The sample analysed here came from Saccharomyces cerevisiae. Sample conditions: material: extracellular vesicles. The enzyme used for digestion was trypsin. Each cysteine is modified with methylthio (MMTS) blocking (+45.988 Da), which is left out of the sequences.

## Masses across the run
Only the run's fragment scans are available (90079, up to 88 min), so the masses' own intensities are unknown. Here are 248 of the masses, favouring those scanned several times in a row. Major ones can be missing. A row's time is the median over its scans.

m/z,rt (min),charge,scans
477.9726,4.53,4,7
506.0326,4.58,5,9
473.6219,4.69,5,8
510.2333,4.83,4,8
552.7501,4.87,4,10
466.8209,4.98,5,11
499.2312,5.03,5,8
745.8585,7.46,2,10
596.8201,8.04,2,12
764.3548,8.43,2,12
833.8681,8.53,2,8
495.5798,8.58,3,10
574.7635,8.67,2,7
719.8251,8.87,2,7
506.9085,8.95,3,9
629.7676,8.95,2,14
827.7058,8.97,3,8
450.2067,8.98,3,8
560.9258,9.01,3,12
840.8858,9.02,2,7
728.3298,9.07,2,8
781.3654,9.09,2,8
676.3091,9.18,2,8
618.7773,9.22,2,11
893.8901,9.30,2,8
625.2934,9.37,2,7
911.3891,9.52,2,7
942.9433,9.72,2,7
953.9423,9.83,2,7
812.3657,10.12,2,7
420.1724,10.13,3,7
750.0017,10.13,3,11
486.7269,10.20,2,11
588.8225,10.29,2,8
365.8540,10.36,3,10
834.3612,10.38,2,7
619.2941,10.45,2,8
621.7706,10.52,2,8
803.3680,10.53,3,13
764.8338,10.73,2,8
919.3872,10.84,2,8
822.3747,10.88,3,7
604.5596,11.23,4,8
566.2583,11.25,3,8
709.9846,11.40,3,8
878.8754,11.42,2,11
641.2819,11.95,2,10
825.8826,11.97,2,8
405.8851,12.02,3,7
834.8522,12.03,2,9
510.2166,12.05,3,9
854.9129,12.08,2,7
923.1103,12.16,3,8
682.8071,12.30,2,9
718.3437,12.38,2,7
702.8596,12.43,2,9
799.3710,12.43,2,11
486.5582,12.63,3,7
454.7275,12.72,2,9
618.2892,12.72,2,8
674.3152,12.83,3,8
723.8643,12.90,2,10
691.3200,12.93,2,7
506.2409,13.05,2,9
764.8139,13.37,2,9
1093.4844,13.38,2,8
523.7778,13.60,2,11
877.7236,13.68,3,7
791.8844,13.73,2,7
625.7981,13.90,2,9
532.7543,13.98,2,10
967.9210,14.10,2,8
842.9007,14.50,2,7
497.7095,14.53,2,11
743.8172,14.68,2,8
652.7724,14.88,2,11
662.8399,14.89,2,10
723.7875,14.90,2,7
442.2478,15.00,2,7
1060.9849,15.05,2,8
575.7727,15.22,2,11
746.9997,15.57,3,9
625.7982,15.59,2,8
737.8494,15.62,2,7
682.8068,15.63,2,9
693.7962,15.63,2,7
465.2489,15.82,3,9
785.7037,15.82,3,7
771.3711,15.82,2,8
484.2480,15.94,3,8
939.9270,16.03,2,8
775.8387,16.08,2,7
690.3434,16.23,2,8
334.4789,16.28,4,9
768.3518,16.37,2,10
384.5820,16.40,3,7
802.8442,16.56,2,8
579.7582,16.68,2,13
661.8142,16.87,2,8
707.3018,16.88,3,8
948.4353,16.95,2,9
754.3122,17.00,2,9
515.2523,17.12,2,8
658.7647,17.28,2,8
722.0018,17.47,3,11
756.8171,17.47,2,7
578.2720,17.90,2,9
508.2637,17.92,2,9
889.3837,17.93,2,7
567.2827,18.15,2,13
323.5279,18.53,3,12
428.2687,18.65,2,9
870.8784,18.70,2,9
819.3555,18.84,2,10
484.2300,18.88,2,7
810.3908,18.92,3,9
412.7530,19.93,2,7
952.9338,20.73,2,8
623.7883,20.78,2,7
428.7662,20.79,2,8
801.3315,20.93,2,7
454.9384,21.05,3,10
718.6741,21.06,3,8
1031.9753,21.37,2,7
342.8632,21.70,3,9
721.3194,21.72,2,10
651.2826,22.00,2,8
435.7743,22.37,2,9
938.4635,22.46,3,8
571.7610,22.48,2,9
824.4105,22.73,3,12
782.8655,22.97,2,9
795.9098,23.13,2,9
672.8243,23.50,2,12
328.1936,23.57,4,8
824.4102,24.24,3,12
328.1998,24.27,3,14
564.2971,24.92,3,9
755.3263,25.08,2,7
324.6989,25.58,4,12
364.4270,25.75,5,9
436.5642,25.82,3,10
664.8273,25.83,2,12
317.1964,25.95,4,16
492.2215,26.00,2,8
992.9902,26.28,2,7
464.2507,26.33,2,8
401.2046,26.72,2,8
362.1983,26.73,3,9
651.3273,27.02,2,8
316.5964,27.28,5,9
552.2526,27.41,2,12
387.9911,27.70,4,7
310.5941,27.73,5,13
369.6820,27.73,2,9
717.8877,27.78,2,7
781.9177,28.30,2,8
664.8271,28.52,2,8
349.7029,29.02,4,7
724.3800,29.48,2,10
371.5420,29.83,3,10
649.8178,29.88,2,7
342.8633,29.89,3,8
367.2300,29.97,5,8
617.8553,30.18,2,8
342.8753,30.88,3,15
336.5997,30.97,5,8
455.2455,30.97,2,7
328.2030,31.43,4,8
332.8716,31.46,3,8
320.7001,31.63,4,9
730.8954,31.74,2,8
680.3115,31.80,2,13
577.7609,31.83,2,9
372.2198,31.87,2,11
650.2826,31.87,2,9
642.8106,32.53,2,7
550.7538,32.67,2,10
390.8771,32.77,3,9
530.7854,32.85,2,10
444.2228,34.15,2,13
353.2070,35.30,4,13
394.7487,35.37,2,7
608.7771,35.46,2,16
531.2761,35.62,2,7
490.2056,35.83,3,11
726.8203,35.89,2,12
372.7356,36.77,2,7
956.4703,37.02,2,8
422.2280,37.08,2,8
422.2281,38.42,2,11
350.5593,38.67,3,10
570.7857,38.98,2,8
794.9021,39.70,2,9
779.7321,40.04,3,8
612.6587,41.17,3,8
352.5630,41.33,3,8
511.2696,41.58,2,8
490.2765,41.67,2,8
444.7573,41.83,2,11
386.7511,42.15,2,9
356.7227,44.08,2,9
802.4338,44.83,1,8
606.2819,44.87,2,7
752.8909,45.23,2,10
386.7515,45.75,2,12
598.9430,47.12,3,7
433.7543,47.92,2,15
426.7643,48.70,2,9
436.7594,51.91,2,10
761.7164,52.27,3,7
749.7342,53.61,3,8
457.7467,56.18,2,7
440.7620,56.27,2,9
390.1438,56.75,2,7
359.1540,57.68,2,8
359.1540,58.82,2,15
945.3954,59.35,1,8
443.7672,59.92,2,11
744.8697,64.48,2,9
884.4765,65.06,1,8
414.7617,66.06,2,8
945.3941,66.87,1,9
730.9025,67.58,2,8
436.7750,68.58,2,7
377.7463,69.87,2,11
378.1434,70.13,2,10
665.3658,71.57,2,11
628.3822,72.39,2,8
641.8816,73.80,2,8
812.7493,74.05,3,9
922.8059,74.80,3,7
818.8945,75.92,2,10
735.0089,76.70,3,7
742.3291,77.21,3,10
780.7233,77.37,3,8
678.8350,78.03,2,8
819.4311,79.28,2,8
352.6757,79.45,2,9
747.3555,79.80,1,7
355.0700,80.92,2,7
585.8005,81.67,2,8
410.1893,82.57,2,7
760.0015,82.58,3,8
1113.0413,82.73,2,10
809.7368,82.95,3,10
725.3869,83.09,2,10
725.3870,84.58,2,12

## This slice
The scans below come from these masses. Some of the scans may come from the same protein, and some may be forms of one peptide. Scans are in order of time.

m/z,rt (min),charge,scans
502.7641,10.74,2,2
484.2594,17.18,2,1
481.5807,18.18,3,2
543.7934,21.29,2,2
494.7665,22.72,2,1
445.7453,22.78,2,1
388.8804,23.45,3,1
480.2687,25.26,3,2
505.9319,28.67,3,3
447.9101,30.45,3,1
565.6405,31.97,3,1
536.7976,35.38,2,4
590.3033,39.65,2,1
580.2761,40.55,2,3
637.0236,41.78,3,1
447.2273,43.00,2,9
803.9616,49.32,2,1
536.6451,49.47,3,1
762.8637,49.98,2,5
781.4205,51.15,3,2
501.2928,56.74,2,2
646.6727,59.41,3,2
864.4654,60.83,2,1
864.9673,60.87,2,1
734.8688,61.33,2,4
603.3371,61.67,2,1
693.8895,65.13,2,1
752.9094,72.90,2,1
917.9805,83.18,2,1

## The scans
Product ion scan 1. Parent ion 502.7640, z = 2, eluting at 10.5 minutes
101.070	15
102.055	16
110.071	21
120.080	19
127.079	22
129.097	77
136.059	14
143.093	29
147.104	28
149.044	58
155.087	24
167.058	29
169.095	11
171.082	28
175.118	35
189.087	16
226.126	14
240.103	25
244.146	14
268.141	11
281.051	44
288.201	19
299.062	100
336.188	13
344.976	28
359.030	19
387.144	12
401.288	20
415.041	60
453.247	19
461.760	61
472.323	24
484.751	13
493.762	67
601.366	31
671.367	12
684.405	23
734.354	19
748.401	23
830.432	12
Annotated peaks:
- y1 +R, 175.12
- y2 +I, 288.20
- y3 +L, 401.29
- y4 +A, 472.32
- y5 +E, 601.37
- y6 +M(+15.99), 748.40
- y6-CH4SO, 684.41
- a1, 101.07
- prec-H2O++, 493.76
- imm E, 102.06
Peptide: QQM(+15.99)EALIR (prob. 99%)

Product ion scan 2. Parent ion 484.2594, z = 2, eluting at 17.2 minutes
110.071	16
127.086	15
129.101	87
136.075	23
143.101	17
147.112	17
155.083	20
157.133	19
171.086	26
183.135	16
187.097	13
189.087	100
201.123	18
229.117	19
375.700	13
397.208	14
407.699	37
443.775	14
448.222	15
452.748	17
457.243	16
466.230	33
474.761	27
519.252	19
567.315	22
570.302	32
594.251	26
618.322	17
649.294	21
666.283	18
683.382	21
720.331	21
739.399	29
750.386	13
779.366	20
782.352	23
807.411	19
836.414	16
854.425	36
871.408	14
Annotated peaks:
- y1 +K, 147.11
- y3 +YS, 397.21
- y5 +GL, 567.32
- y7 +TA, 739.40
- y8 +D, 854.43
- b2 +ID, 229.12
- y1-H2O, 129.10
- y8-H2O, 836.41
- a2, 201.12
- imm Y, 136.08
Peptide: IDTAGLYSK (prob. 99%)

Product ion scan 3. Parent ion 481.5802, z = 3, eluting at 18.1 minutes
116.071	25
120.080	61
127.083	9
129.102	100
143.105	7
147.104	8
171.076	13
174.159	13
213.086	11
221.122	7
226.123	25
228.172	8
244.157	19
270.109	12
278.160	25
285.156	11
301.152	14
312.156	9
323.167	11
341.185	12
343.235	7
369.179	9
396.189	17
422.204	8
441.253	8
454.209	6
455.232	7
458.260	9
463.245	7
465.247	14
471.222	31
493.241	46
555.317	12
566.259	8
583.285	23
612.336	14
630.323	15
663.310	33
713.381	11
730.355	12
Annotated peaks:
- y1 +P, 116.07
- y3 +VK, 343.24
- y4 +D, 458.26
- y5 +P, 555.32
- y5++, 278.16
- y6 +G, 612.34
- y7 +T, 713.38
- b3 +DKP, 341.19
- b4 +N, 455.23
- b6 +AG, 583.29
- b7 +F, 730.36
- b10++ +TGP, 493.24
- y4-NH3++, 221.12
- b2-H2O, 226.12
- b3-H2O, 323.17
- b6-NH3, 566.26
- internal PD, 213.09
- internal VK, 228.17
- internal GPD, 270.11
- internal PDV, 312.16
- internal GPDV, 369.18
- imm F, 120.08
Peptide: DKPNAGFTGPDVKP (prob. 99%)

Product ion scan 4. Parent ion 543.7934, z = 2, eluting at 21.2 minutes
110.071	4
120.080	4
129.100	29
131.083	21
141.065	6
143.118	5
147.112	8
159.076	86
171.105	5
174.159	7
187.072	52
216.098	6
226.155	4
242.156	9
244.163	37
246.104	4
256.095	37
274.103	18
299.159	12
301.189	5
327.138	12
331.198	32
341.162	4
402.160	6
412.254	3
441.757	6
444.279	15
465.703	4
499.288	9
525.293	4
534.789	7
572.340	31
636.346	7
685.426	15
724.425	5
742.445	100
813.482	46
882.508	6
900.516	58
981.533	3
Annotated peaks:
- y1 +K, 147.11
- y2 +P, 244.16
- y5 +LNT, 572.34
- y6 +I, 685.43
- y7 +G, 742.45
- b4, 402.16
- y1-H2O, 129.10
- y2-H2O, 226.16
- y7-H2O, 724.43
- y9-H2O, 981.53
- prec-H2O++, 534.79
- internal QGIL, 412.25
Peptide: SEQGILNTPK (prob. 90%)

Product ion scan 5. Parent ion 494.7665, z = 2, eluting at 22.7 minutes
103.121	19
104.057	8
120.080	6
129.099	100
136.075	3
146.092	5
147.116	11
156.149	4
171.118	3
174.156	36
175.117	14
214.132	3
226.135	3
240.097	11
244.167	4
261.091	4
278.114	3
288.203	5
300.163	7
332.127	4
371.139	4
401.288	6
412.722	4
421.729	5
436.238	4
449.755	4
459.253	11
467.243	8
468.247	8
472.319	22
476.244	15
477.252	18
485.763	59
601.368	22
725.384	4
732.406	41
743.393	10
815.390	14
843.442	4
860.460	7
Against scan 1, this peptide measures about 16.00 Da lighter. Shared peaks include that scan's y1, y2, y3, y4 and y5. Moved by the same mass: that scan's y6 to 732.41.
Annotated peaks:
- y1 +R, 175.12
- y2 +I, 288.20
- y3 +L, 401.29
- y4 +A, 472.32
- y5 +E, 601.37
- y6 +M, 732.41
- y7 +Q, 860.46
- y7-NH3, 843.44
- y7-H2O++, 421.73
- b2-NH3, 240.10
- b3-NH3, 371.14
- prec-H2O++, 485.76
- internal MEA, 332.13
Peptide: QQMEALIR (prob. 99%)

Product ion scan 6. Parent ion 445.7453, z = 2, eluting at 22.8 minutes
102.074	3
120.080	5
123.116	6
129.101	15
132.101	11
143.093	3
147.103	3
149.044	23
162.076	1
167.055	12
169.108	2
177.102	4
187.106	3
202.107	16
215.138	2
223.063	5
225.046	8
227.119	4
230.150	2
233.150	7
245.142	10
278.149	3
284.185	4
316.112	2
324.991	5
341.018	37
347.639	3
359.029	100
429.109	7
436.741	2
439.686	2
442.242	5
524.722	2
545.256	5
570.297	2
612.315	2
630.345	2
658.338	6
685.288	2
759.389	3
Annotated peaks:
- y1 +L, 132.10
- y2 +T, 233.15
- b2 +TK, 230.15
- b5 +GEE, 545.26
- b6 +L, 658.34
- b7 +T, 759.39
- y2-H2O, 215.14
- a6, 630.35
- prec-H2O++, 436.74
Peptide: TKGEELTL (prob. 90%)

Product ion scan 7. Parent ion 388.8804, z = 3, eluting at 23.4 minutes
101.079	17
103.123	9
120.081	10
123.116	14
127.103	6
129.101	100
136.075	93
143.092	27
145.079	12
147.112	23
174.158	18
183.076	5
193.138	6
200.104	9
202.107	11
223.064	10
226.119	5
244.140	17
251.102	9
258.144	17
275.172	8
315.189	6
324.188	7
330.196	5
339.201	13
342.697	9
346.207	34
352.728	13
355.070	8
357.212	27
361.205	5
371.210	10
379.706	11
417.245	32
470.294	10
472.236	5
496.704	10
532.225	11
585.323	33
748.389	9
Annotated peaks:
- y1 +K, 147.11
- y2 +Q, 275.17
- y3 +A, 346.21
- y4 +A, 417.25
- b3 +KDL, 357.21
- b4 +L, 470.29
- b5 +D, 585.32
- b6 +Y, 748.39
- y1-H2O, 129.10
- y2-NH3, 258.14
- b2-H2O, 226.12
- b3-H2O, 339.20
- internal AQ, 200.10
- imm Y, 136.08
Peptide: KDLLDYAAQK (prob. 99%)

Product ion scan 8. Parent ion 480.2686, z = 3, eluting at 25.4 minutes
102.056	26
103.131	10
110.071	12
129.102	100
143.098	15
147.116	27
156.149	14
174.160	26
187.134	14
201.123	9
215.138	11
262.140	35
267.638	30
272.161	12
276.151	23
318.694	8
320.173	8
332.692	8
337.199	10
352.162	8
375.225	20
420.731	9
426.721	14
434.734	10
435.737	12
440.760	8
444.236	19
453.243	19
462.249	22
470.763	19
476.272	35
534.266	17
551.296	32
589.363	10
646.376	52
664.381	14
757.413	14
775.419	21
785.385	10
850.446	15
Annotated peaks:
- y2 +DK, 262.14
- y3 +L, 375.23
- y4 +T, 476.27
- y5 +L, 589.36
- y6 +G, 646.38
- y7 +E, 775.42
- b3 +KAH, 337.20
- b5 +VD, 551.30
- b5++, 276.15
- b6 +L, 664.38
- b6++, 332.69
- b8 +EG, 850.45
- y1-H2O, 129.10
- y7-H2O, 757.41
- b3-NH3, 320.17
- b5-NH3, 534.27
- b5-NH3++, 267.64
- internal LT, 215.14
- internal GLT, 272.16
- internal HVD, 352.16
- imm E, 102.06
- imm H, 110.07
Peptide: KAHVDLEGLTLDK (prob. 99%)

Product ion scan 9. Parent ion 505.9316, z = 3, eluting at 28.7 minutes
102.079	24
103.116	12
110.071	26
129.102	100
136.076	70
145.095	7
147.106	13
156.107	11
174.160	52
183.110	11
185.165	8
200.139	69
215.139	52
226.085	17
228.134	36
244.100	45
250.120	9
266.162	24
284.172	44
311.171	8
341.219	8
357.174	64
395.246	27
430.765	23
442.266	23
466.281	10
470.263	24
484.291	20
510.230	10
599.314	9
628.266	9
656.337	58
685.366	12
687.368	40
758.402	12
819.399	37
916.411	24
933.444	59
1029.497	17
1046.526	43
Annotated peaks:
- y2 +HK, 284.17
- y4 +SI, 484.29
- y5 +D, 599.31
- y6 +G, 656.34
- y7 +Y, 819.40
- y8 +N, 933.44
- y9 +I, 1046.53
- b3 +IEN, 357.17
- b4 +I, 470.26
- y1-H2O, 129.10
- y2-H2O, 266.16
- y4-H2O, 466.28
- y8-NH3, 916.41
- y9-NH3, 1029.50
- a2, 215.14
- a4, 442.27
- internal NI-CO, 200.14
- internal NI, 228.13
- internal NII, 341.22
- imm H, 110.07
- imm Y, 136.08
Peptide: IENIINYGDSIHK (prob. 98%)

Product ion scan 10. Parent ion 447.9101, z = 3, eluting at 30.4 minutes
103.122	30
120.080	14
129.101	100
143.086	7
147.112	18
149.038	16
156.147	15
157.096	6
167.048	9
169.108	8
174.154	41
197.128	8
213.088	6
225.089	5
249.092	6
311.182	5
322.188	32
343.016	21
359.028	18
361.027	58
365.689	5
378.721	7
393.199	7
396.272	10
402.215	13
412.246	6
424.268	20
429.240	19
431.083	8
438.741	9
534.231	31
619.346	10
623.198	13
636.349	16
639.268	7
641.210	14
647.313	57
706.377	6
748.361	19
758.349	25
Annotated peaks:
- y1 +K, 147.11
- y5, 619.35
- y6 +S, 706.38
- b3 +RPG, 311.18
- b4 +L, 424.27
- b6 +PD, 636.35
- y1-H2O, 129.10
- a4, 396.27
- imm F, 120.08
Peptide: RPGLPDSPIFDK (prob. 90%)

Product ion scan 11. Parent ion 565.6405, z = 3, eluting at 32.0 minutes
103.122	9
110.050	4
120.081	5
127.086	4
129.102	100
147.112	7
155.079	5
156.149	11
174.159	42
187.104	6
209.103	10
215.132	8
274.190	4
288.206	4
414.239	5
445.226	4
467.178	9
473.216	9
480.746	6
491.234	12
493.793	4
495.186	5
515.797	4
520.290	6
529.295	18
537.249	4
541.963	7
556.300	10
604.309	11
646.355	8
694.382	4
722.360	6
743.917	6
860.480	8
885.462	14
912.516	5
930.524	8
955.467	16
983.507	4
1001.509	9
Annotated peaks:
- y2 +VR, 274.19
- y5 +DKE, 646.36
- y7 +TL, 860.48
- y9++ +GL, 515.80
- y12++ +DLE, 694.38
- y13++ +V, 743.92
- y14+++ +H, 541.96
- b2 +AH, 209.10
- b7, 722.36
Peptide: AHVDLEGLTLDKEVR (prob. 90%)

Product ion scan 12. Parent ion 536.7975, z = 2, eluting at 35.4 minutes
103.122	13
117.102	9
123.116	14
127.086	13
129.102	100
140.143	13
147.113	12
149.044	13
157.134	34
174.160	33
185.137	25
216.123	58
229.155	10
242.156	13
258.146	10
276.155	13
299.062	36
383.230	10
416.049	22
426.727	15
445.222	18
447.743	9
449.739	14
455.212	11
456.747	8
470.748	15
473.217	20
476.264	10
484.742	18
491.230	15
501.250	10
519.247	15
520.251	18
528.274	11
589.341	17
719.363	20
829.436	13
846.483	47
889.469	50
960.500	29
Annotated peaks: no ion series assigned
Peptide: no reliable match

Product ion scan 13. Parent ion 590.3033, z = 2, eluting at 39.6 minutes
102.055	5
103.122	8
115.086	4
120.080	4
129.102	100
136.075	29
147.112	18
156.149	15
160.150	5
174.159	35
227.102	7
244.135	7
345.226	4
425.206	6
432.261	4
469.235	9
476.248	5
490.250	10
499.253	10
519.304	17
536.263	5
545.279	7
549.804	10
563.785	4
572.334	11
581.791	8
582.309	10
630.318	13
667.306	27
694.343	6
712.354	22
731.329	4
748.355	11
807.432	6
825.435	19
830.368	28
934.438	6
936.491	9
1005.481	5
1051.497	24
Annotated peaks:
- y1 +K, 147.11
- y3 +WV, 432.26
- y6 +FID, 807.43
- y7 +E, 936.49
- y8 +D, 1051.50
- b6, 748.36
- b7 +W, 934.44
- y1-H2O, 129.10
- b2-NH3, 227.10
- b6-NH3, 731.33
- prec-NH3++, 581.79
- imm E, 102.06
- imm F, 120.08
Peptide: KDEFIDWVK (prob. 99%)

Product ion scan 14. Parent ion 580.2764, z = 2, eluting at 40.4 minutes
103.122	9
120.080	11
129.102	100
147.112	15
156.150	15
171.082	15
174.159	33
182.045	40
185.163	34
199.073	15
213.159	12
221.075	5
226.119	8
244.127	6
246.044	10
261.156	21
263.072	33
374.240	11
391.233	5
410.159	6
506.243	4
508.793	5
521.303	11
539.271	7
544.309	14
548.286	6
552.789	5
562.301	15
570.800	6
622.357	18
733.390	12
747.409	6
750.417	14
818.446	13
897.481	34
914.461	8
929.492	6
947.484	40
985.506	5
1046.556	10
Annotated peaks:
- y1 +K, 147.11
- y2 +N, 261.16
- y3 +L, 374.24
- y4 +F, 521.30
- y5 +T, 622.36
- y6 +Q, 750.42
- y7 +F, 897.48
- b2 +DM(+15.99), 263.07
- y1-H2O, 129.10
- y2-NH3, 244.13
- y6-NH3, 733.39
- b2-CH4SO, 199.07
- imm F, 120.08
Peptide: DM(+15.99)FQTFLNK (prob. 99%)

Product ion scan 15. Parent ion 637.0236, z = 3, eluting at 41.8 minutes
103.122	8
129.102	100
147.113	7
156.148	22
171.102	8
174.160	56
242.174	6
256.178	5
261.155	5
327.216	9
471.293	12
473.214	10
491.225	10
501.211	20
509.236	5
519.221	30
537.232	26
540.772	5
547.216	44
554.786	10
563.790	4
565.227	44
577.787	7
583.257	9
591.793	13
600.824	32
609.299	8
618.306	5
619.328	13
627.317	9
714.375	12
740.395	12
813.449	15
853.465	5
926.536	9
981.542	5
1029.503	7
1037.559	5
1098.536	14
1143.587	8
Annotated peaks:
- y1 +K, 147.11
- y3 +GG, 261.16
- y5 +PL, 471.29
- y7 +NE, 714.38
- y8 +V, 813.45
- y9 +I, 926.54
- b8, 740.40
- b9 +I, 853.47
- b10 +Q, 981.54
- y1-H2O, 129.10
- y10-NH3, 1037.56
Peptide: GDKSPVVGIQIVNEPLGGK as its M+2 isotope (prob. 90%)

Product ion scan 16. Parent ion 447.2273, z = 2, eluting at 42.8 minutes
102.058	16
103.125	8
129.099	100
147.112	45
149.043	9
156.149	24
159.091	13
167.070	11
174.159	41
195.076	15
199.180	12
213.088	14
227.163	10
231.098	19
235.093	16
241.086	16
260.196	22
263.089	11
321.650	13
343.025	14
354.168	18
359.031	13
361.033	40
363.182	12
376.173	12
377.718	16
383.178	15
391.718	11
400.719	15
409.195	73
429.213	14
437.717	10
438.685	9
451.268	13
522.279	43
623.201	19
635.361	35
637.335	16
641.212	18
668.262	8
Annotated peaks:
- y1 +K, 147.11
- y2 +L, 260.20
- y3 +C, 409.20
- y4 +L, 522.28
- y5 +L, 635.36
- b2-H2O, 241.09
- b3-H2O, 354.17
- a2, 231.10
- internal LLC, 376.17
Peptide: EELLCLK (prob. 50%) or EELICLK (prob. 50%)

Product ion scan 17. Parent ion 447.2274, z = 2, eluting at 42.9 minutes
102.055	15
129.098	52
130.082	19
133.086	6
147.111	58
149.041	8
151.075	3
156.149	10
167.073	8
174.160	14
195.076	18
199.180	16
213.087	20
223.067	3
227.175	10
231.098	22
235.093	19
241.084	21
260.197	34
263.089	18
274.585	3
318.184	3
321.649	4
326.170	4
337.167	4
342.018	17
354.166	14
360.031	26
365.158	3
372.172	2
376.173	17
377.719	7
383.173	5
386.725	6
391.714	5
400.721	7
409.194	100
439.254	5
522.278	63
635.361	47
Annotated peaks:
- y1 +K, 147.11
- y2 +L, 260.20
- y3 +C, 409.19
- y4 +L, 522.28
- y5 +L, 635.36
- y5++, 318.18
- b3 +EEL, 372.17
- b2-H2O, 241.08
- b3-H2O, 354.17
- a1, 102.06
- a2, 231.10
- internal LL-CO, 199.18
- internal LL, 227.18
- internal LC-CO, 235.09
- internal LC, 263.09
- internal LLC, 376.17
Peptide: EELLCLK (prob. 50%) or EELICLK (prob. 50%)

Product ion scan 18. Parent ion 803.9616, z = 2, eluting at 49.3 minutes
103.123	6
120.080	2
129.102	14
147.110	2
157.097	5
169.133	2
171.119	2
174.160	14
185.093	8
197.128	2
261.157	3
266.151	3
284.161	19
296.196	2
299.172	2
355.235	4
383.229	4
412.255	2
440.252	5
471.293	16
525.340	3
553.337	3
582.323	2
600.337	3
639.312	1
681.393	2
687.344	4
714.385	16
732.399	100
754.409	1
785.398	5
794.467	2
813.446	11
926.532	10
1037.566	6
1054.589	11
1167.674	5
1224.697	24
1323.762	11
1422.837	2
Annotated peaks:
- y3 +GGK, 261.16
- y5 +PL, 471.29
- y6 +E, 600.34
- y7 +N, 714.39
- y8 +V, 813.45
- y9 +I, 926.53
- y10 +Q, 1054.59
- y11 +I, 1167.67
- y12 +G, 1224.70
- y13 +V, 1323.76
- y14 +V, 1422.84
- b2 +SP, 185.09
- b3 +V, 284.16
- b4 +V, 383.23
- b5 +G, 440.25
- b6 +I, 553.34
- b7 +Q, 681.39
- y1-H2O, 129.10
- y6-H2O, 582.32
- y10-NH3, 1037.57
- b3-H2O, 266.15
- a2, 157.10
- a4, 355.24
- a5, 412.26
- a6, 525.34
- internal PV-CO, 169.13
- internal PV, 197.13
- internal PVV, 296.20
- internal GIQ, 299.17
Peptide: SPVVGIQIVNEPLGGK (prob. 99%)

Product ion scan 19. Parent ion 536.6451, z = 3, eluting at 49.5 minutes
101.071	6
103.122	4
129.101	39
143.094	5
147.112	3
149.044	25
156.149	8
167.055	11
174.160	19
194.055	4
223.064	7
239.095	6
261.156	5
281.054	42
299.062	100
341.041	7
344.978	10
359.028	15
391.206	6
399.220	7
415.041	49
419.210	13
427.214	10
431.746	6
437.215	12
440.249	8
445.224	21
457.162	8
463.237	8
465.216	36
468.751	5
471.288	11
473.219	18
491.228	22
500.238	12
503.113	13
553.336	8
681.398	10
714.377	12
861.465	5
Annotated peaks:
- y1 +K, 147.11
- y3 +GG, 261.16
- y5 +PL, 471.29
- y7 +NE, 714.38
- b5, 440.25
- b6 +I, 553.34
- b7 +Q, 681.40
- y1-H2O, 129.10
- imm Q, 101.07
Peptide: SPVVGIQIVNEPLGGK as its M+1 isotope (prob. 85%)

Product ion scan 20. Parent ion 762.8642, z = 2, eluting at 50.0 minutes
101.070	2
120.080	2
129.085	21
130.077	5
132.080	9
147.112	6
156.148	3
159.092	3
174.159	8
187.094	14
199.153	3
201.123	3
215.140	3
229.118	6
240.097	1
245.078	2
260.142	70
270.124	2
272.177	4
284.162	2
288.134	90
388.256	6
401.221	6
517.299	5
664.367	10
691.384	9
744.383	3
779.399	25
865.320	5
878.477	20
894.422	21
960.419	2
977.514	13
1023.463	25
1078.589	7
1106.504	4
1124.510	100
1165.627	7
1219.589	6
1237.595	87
Annotated peaks:
- y1 +K, 147.11
- y3 +QI, 388.26
- y4 +E, 517.30
- y5 +F, 664.37
- y6 +D, 779.40
- y7 +D, 894.42
- y8 +E, 1023.46
- y9 +T, 1124.51
- y10 +I, 1237.60
- b2 +TW, 288.13
- b3 +I, 401.22
- y9-H2O, 1106.50
- y10-H2O, 1219.59
- b2-H2O, 270.12
- a2, 260.14
- internal IT, 215.14
- internal ED, 245.08
- imm Q, 101.07
- imm F, 120.08
- imm W, 159.09
Peptide: TWITEDDFEQIK (prob. 99%)

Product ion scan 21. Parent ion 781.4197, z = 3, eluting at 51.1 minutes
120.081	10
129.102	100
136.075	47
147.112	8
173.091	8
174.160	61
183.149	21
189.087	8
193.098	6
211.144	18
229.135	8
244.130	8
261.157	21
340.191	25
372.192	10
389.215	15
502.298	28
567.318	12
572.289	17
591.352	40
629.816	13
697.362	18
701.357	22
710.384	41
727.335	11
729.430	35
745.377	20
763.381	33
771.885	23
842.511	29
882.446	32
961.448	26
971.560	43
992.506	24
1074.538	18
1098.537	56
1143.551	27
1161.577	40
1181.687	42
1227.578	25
Annotated peaks:
- y1 +K, 147.11
- y2 +N, 261.16
- y3 +Q, 389.22
- y4 +L, 502.30
- y6 +NI, 729.43
- y7 +L, 842.51
- y8 +E, 971.56
- y10 +PL, 1181.69
- y10++, 591.35
- b7, 745.38
- b9 +ES, 961.45
- b10 +L, 1074.54
- b11 +S, 1161.58
- b12++ +P, 629.82
- y2-NH3, 244.13
- y3-NH3, 372.19
- b11-H2O, 1143.55
- b11-H2O++, 572.29
- a2, 129.10
- internal PL-CO, 183.15
- internal PL, 211.14
- internal PLE, 340.19
- internal PLELN, 567.32
Peptide: VGTTEKEESLSPLELNILQNK (prob. 99%)

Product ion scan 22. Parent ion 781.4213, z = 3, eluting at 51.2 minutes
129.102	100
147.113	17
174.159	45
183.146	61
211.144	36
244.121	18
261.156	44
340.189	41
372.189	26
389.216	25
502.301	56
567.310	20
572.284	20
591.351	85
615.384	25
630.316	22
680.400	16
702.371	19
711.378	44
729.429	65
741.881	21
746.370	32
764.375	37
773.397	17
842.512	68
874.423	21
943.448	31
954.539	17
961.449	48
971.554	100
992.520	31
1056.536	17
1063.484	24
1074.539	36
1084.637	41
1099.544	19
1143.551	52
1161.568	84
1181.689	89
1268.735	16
The same precursor as scan 21 and at about the same time. Shared peaks include that scan's y2, y3, y4, y6, y7, y8, y10 and y10++.
Annotated peaks:
- y1 +K, 147.11
- y2 +N, 261.16
- y3 +Q, 389.22
- y4 +L, 502.30
- y5 +I, 615.38
- y6 +N, 729.43
- y7 +L, 842.51
- y8 +E, 971.55
- y9 +L, 1084.64
- y10 +P, 1181.69
- y10++, 591.35
- y11 +S, 1268.74
- b8, 874.42
- b9 +S, 961.45
- b10 +L, 1074.54
- b11 +S, 1161.57
- y3-NH3, 372.19
- y8-NH3, 954.54
- b9-H2O, 943.45
- b10-H2O, 1056.54
- b11-H2O, 1143.55
- b11-H2O++, 572.28
- b14-H2O++, 741.88
- a2, 129.10
- internal PL, 211.14
- internal PLE, 340.19
- internal PLELNI, 680.40
Peptide: VGTTEKEESLSPLELNILQNK (prob. 99%)

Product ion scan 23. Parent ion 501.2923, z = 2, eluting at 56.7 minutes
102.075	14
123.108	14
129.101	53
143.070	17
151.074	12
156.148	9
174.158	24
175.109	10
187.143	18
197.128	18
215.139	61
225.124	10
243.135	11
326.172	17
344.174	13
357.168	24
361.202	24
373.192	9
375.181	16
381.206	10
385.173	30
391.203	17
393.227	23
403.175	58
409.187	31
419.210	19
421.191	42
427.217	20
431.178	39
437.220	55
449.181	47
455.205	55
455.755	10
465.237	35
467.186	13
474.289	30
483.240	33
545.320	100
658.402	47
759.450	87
Annotated peaks:
- y2 +WR, 361.20
- y3 +I, 474.29
- y4 +A, 545.32
- y5 +L, 658.40
- y6 +T, 759.45
- b2 +EL, 243.14
- y2-NH3, 344.17
- b2-H2O, 225.12
- b3-H2O, 326.17
- a2, 215.14
Peptide: ELTLAIWR (prob. 99%)

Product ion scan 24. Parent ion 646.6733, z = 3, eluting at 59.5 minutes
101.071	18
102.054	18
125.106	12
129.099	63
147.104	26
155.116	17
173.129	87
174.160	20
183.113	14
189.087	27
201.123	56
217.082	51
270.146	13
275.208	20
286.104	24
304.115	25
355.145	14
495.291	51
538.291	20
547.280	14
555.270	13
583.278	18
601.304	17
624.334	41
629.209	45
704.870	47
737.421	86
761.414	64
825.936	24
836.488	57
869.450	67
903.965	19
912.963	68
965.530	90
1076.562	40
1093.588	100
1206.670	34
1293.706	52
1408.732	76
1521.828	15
Annotated peaks: no ion series assigned
Peptide: no peptide assigned

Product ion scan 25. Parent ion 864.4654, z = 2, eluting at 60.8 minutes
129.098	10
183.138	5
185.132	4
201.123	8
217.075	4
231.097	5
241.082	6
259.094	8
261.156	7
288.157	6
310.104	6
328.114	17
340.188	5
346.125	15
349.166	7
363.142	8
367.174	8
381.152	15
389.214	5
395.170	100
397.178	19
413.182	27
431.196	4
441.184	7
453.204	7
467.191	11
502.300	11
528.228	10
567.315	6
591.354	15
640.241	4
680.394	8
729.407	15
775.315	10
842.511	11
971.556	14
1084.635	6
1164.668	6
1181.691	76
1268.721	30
Annotated peaks:
- y2 +NK, 261.16
- y3 +Q, 389.21
- y4 +L, 502.30
- y7 +LNI, 842.51
- y8 +E, 971.56
- y9 +L, 1084.64
- y10 +P, 1181.69
- y10++, 591.35
- y11 +S, 1268.72
- b2 +EE, 259.09
- b3 +S, 346.13
- y10-NH3, 1164.67
- b2-H2O, 241.08
- b3-H2O, 328.11
- b5-H2O, 528.23
- a2, 231.10
- internal SL, 201.12
- internal SLS, 288.16
- internal PLE, 340.19
- internal PLELN, 567.32
- internal PLELNI, 680.39
Peptide: EESLSPLELNILQNK as its M+1 isotope (prob. 99%)

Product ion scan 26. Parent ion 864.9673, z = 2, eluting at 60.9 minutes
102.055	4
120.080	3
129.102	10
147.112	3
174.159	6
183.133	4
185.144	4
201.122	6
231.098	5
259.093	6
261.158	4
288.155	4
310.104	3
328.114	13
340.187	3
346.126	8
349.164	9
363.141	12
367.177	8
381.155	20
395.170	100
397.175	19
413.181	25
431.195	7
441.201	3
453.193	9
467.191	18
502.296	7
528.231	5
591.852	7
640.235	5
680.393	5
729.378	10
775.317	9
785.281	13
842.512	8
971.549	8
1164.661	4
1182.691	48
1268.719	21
Annotated peaks:
- y1 +K, 147.11
- y2 +N, 261.16
- y4 +LQ, 502.30
- y7 +LNI, 842.51
- y8 +E, 971.55
- y11 +SPL, 1268.72
- b2 +EE, 259.09
- b3 +S, 346.13
- y1-H2O, 129.10
- y10-NH3, 1164.66
- b3-H2O, 328.11
- b4-H2O, 441.20
- b5-H2O, 528.23
- a1, 102.06
- a2, 231.10
- internal SLS, 288.16
- internal PLE, 340.19
- internal PLELNI, 680.39
Peptide: EESLSPLELNILQNK as its M+2 isotope (prob. 99%)

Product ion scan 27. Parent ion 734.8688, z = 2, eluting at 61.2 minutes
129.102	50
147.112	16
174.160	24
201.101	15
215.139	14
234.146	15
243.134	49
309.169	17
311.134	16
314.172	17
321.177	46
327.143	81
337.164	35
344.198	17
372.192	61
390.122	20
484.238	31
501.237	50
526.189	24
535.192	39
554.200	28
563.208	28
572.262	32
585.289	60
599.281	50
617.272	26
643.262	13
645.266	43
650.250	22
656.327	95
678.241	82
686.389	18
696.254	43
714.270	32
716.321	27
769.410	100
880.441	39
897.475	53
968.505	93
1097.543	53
Annotated peaks:
- y1 +K, 147.11
- y2 +S, 234.15
- y3 +S, 321.18
- y4 +Y, 484.24
- y5 +T, 585.29
- y6 +A, 656.33
- y7 +L, 769.41
- y8 +Q, 897.48
- y9 +A, 968.51
- y10 +E, 1097.54
- b3 +(-17.03)-QFI, 372.19
- b4 +E, 501.24
- b5 +A, 572.26
- y1-H2O, 129.10
- y8-NH3, 880.44
- a3, 344.20
- internal IE-CO, 215.14
- internal IE, 243.13
- internal IEA, 314.17
Peptide: (-17.03)-QFIEAQLATYSSK (prob. 99%)

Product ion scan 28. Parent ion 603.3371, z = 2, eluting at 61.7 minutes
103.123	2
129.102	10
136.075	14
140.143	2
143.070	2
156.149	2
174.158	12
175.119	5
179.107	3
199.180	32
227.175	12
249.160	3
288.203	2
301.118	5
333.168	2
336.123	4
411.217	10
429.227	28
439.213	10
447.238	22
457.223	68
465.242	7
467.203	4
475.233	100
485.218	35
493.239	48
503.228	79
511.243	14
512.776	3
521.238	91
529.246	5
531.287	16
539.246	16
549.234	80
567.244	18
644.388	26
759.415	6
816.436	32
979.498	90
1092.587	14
Annotated peaks:
- y1 +R, 175.12
- y2 +L, 288.20
- y5 +LGW, 644.39
- y6 +D, 759.42
- y7 +G, 816.44
- y8 +Y, 979.50
- y9 +L, 1092.59
- b2 +IL, 227.18
- a2, 199.18
- imm Y, 136.08
Peptide: ILYGDLGWLR (prob. 99%)

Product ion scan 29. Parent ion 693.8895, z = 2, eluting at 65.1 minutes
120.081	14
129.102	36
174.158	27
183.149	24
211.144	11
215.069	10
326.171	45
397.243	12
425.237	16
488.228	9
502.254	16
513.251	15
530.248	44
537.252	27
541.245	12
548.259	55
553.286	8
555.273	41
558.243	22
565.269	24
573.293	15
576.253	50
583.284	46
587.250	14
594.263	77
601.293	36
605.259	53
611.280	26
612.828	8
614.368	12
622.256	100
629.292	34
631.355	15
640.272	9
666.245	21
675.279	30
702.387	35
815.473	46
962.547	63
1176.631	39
Annotated peaks:
- y6, 631.36
- y7 +A, 702.39
- y8 +L, 815.47
- y9 +F, 962.55
- y11 +DV, 1176.63
- b2 +PL, 211.14
- b3 +D, 326.17
- b4 +V, 425.24
- a2, 183.15
- a4, 397.24
- imm F, 120.08
Peptide: PLDVFLAASNLAR (prob. 99%)

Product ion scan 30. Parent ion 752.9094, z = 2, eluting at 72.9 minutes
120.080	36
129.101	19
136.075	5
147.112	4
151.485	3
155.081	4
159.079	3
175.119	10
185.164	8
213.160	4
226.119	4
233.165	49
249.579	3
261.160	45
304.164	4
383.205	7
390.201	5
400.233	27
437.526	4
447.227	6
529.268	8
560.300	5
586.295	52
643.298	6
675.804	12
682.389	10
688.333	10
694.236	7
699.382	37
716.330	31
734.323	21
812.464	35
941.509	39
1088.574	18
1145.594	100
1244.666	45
Annotated peaks:
- y1 +R, 175.12
- y3 +PQ, 400.23
- y4 +E, 529.27
- y5 +G, 586.30
- y6 +L, 699.38
- y7 +L, 812.46
- y8 +E, 941.51
- y9 +F, 1088.57
- y10 +G, 1145.59
- y11 +V, 1244.67
- b2 +FL, 261.16
- y3-NH3, 383.21
- a2, 233.17
- internal LV-CO, 185.16
- internal LV, 213.16
- internal PQ, 226.12
- internal VGF, 304.16
- internal FEL, 390.20
- internal GFEL, 447.23
- imm F, 120.08
Peptide: FLVGFELLGEPQR (prob. 99%)

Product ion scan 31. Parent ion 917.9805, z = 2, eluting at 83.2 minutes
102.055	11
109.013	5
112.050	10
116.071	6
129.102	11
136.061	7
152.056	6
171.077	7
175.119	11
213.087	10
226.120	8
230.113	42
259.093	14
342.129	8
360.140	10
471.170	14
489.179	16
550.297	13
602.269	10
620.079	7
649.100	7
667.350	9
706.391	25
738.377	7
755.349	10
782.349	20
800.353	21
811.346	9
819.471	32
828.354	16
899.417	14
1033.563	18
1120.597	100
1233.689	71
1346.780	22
Annotated peaks:
- y1 +R, 175.12
- y4 +EVF, 550.30
- y6 +GV, 706.39
- y7 +L, 819.47
- y9 +DV, 1033.56
- y10 +S, 1120.60
- y11 +I, 1233.69
- y12 +L, 1346.78
- b3 +ETE, 360.14
- b4 +E, 489.18
- b5 +L, 602.27
- b2-H2O, 213.09
- b3-H2O, 342.13
- b4-H2O, 471.17
- b8-H2O, 899.42
- a1, 102.06
- internal EE, 259.09
Peptide: ETEELISDVLGVEVFR (prob. 90%)

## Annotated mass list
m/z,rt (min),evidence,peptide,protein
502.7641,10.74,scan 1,QQM(+15.99)EALIR,HEM13
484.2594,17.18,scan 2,IDTAGLYSK,MAL32 (or a close relative)
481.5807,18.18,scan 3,DKPNAGFTGPDVKP,MAL32 (or a close relative)
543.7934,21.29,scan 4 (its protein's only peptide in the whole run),SEQGILNTPK,SFB2 (rests on one peptide)
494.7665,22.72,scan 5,QQMEALIR,HEM13
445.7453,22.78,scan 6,TKGEELTL,ARG1
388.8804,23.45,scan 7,KDLLDYAAQK,ARG1
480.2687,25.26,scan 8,KAHVDLEGLTLDK,ARG1
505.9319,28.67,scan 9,IENIINYGDSIHK,EXG2
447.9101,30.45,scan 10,RPGLPDSPIFDK,MAL32 (or a close relative)
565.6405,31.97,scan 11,AHVDLEGLTLDKEVR,ARG1
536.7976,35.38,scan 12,no label,-
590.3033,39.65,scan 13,KDEFIDWVK,ISN1
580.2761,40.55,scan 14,DM(+15.99)FQTFLNK,EXG2
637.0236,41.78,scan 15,GDKSPVVGIQIVNEPLGGK as its M+2 isotope,EXG2
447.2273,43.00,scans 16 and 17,EELLCLK (I or L uncertain),-
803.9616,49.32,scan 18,SPVVGIQIVNEPLGGK,EXG2
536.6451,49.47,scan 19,SPVVGIQIVNEPLGGK as its M+1 isotope,EXG2
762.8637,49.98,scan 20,TWITEDDFEQIK,EXG2
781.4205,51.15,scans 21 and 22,VGTTEKEESLSPLELNILQNK,EXG2
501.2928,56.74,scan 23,ELTLAIWR,EXG2
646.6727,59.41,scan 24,no label,-
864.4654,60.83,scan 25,EESLSPLELNILQNK as its M+1 isotope,EXG2
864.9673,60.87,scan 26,EESLSPLELNILQNK as its M+2 isotope,EXG2
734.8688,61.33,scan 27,(-17.03)-QFIEAQLATYSSK,EXG2
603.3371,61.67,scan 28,ILYGDLGWLR,EXG2
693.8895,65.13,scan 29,PLDVFLAASNLAR,ARG1
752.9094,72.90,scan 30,FLVGFELLGEPQR,GAL7
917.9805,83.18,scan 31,ETEELISDVLGVEVFR,TIF6

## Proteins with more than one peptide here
- Scans 2, 3 and 10: 3 peptides of Alpha-glucosidase MAL32 (MAL32, P38158). These scans cover residues 213-233 and 451-464 of its 584 residues. Each could also come from a close relative.
- Scans 6, 7, 8, 11 and 29: 5 peptides of Argininosuccinate synthase (ARG1, P22768). These scans cover residues 157-166, 250-262, 295-310 and 413-420 of its 420 residues.
- Scans 9, 14, 15, 18, 19, 20, 21, 22, 23, 25, 26, 27 and 28: 10 peptides of Glucan 1,3-beta-glucosidase 2 (EXG2, P52911). These scans cover residues 23-43, 118-129, 209-218, 224-259, 351-363 and 434-446 of its 562 residues.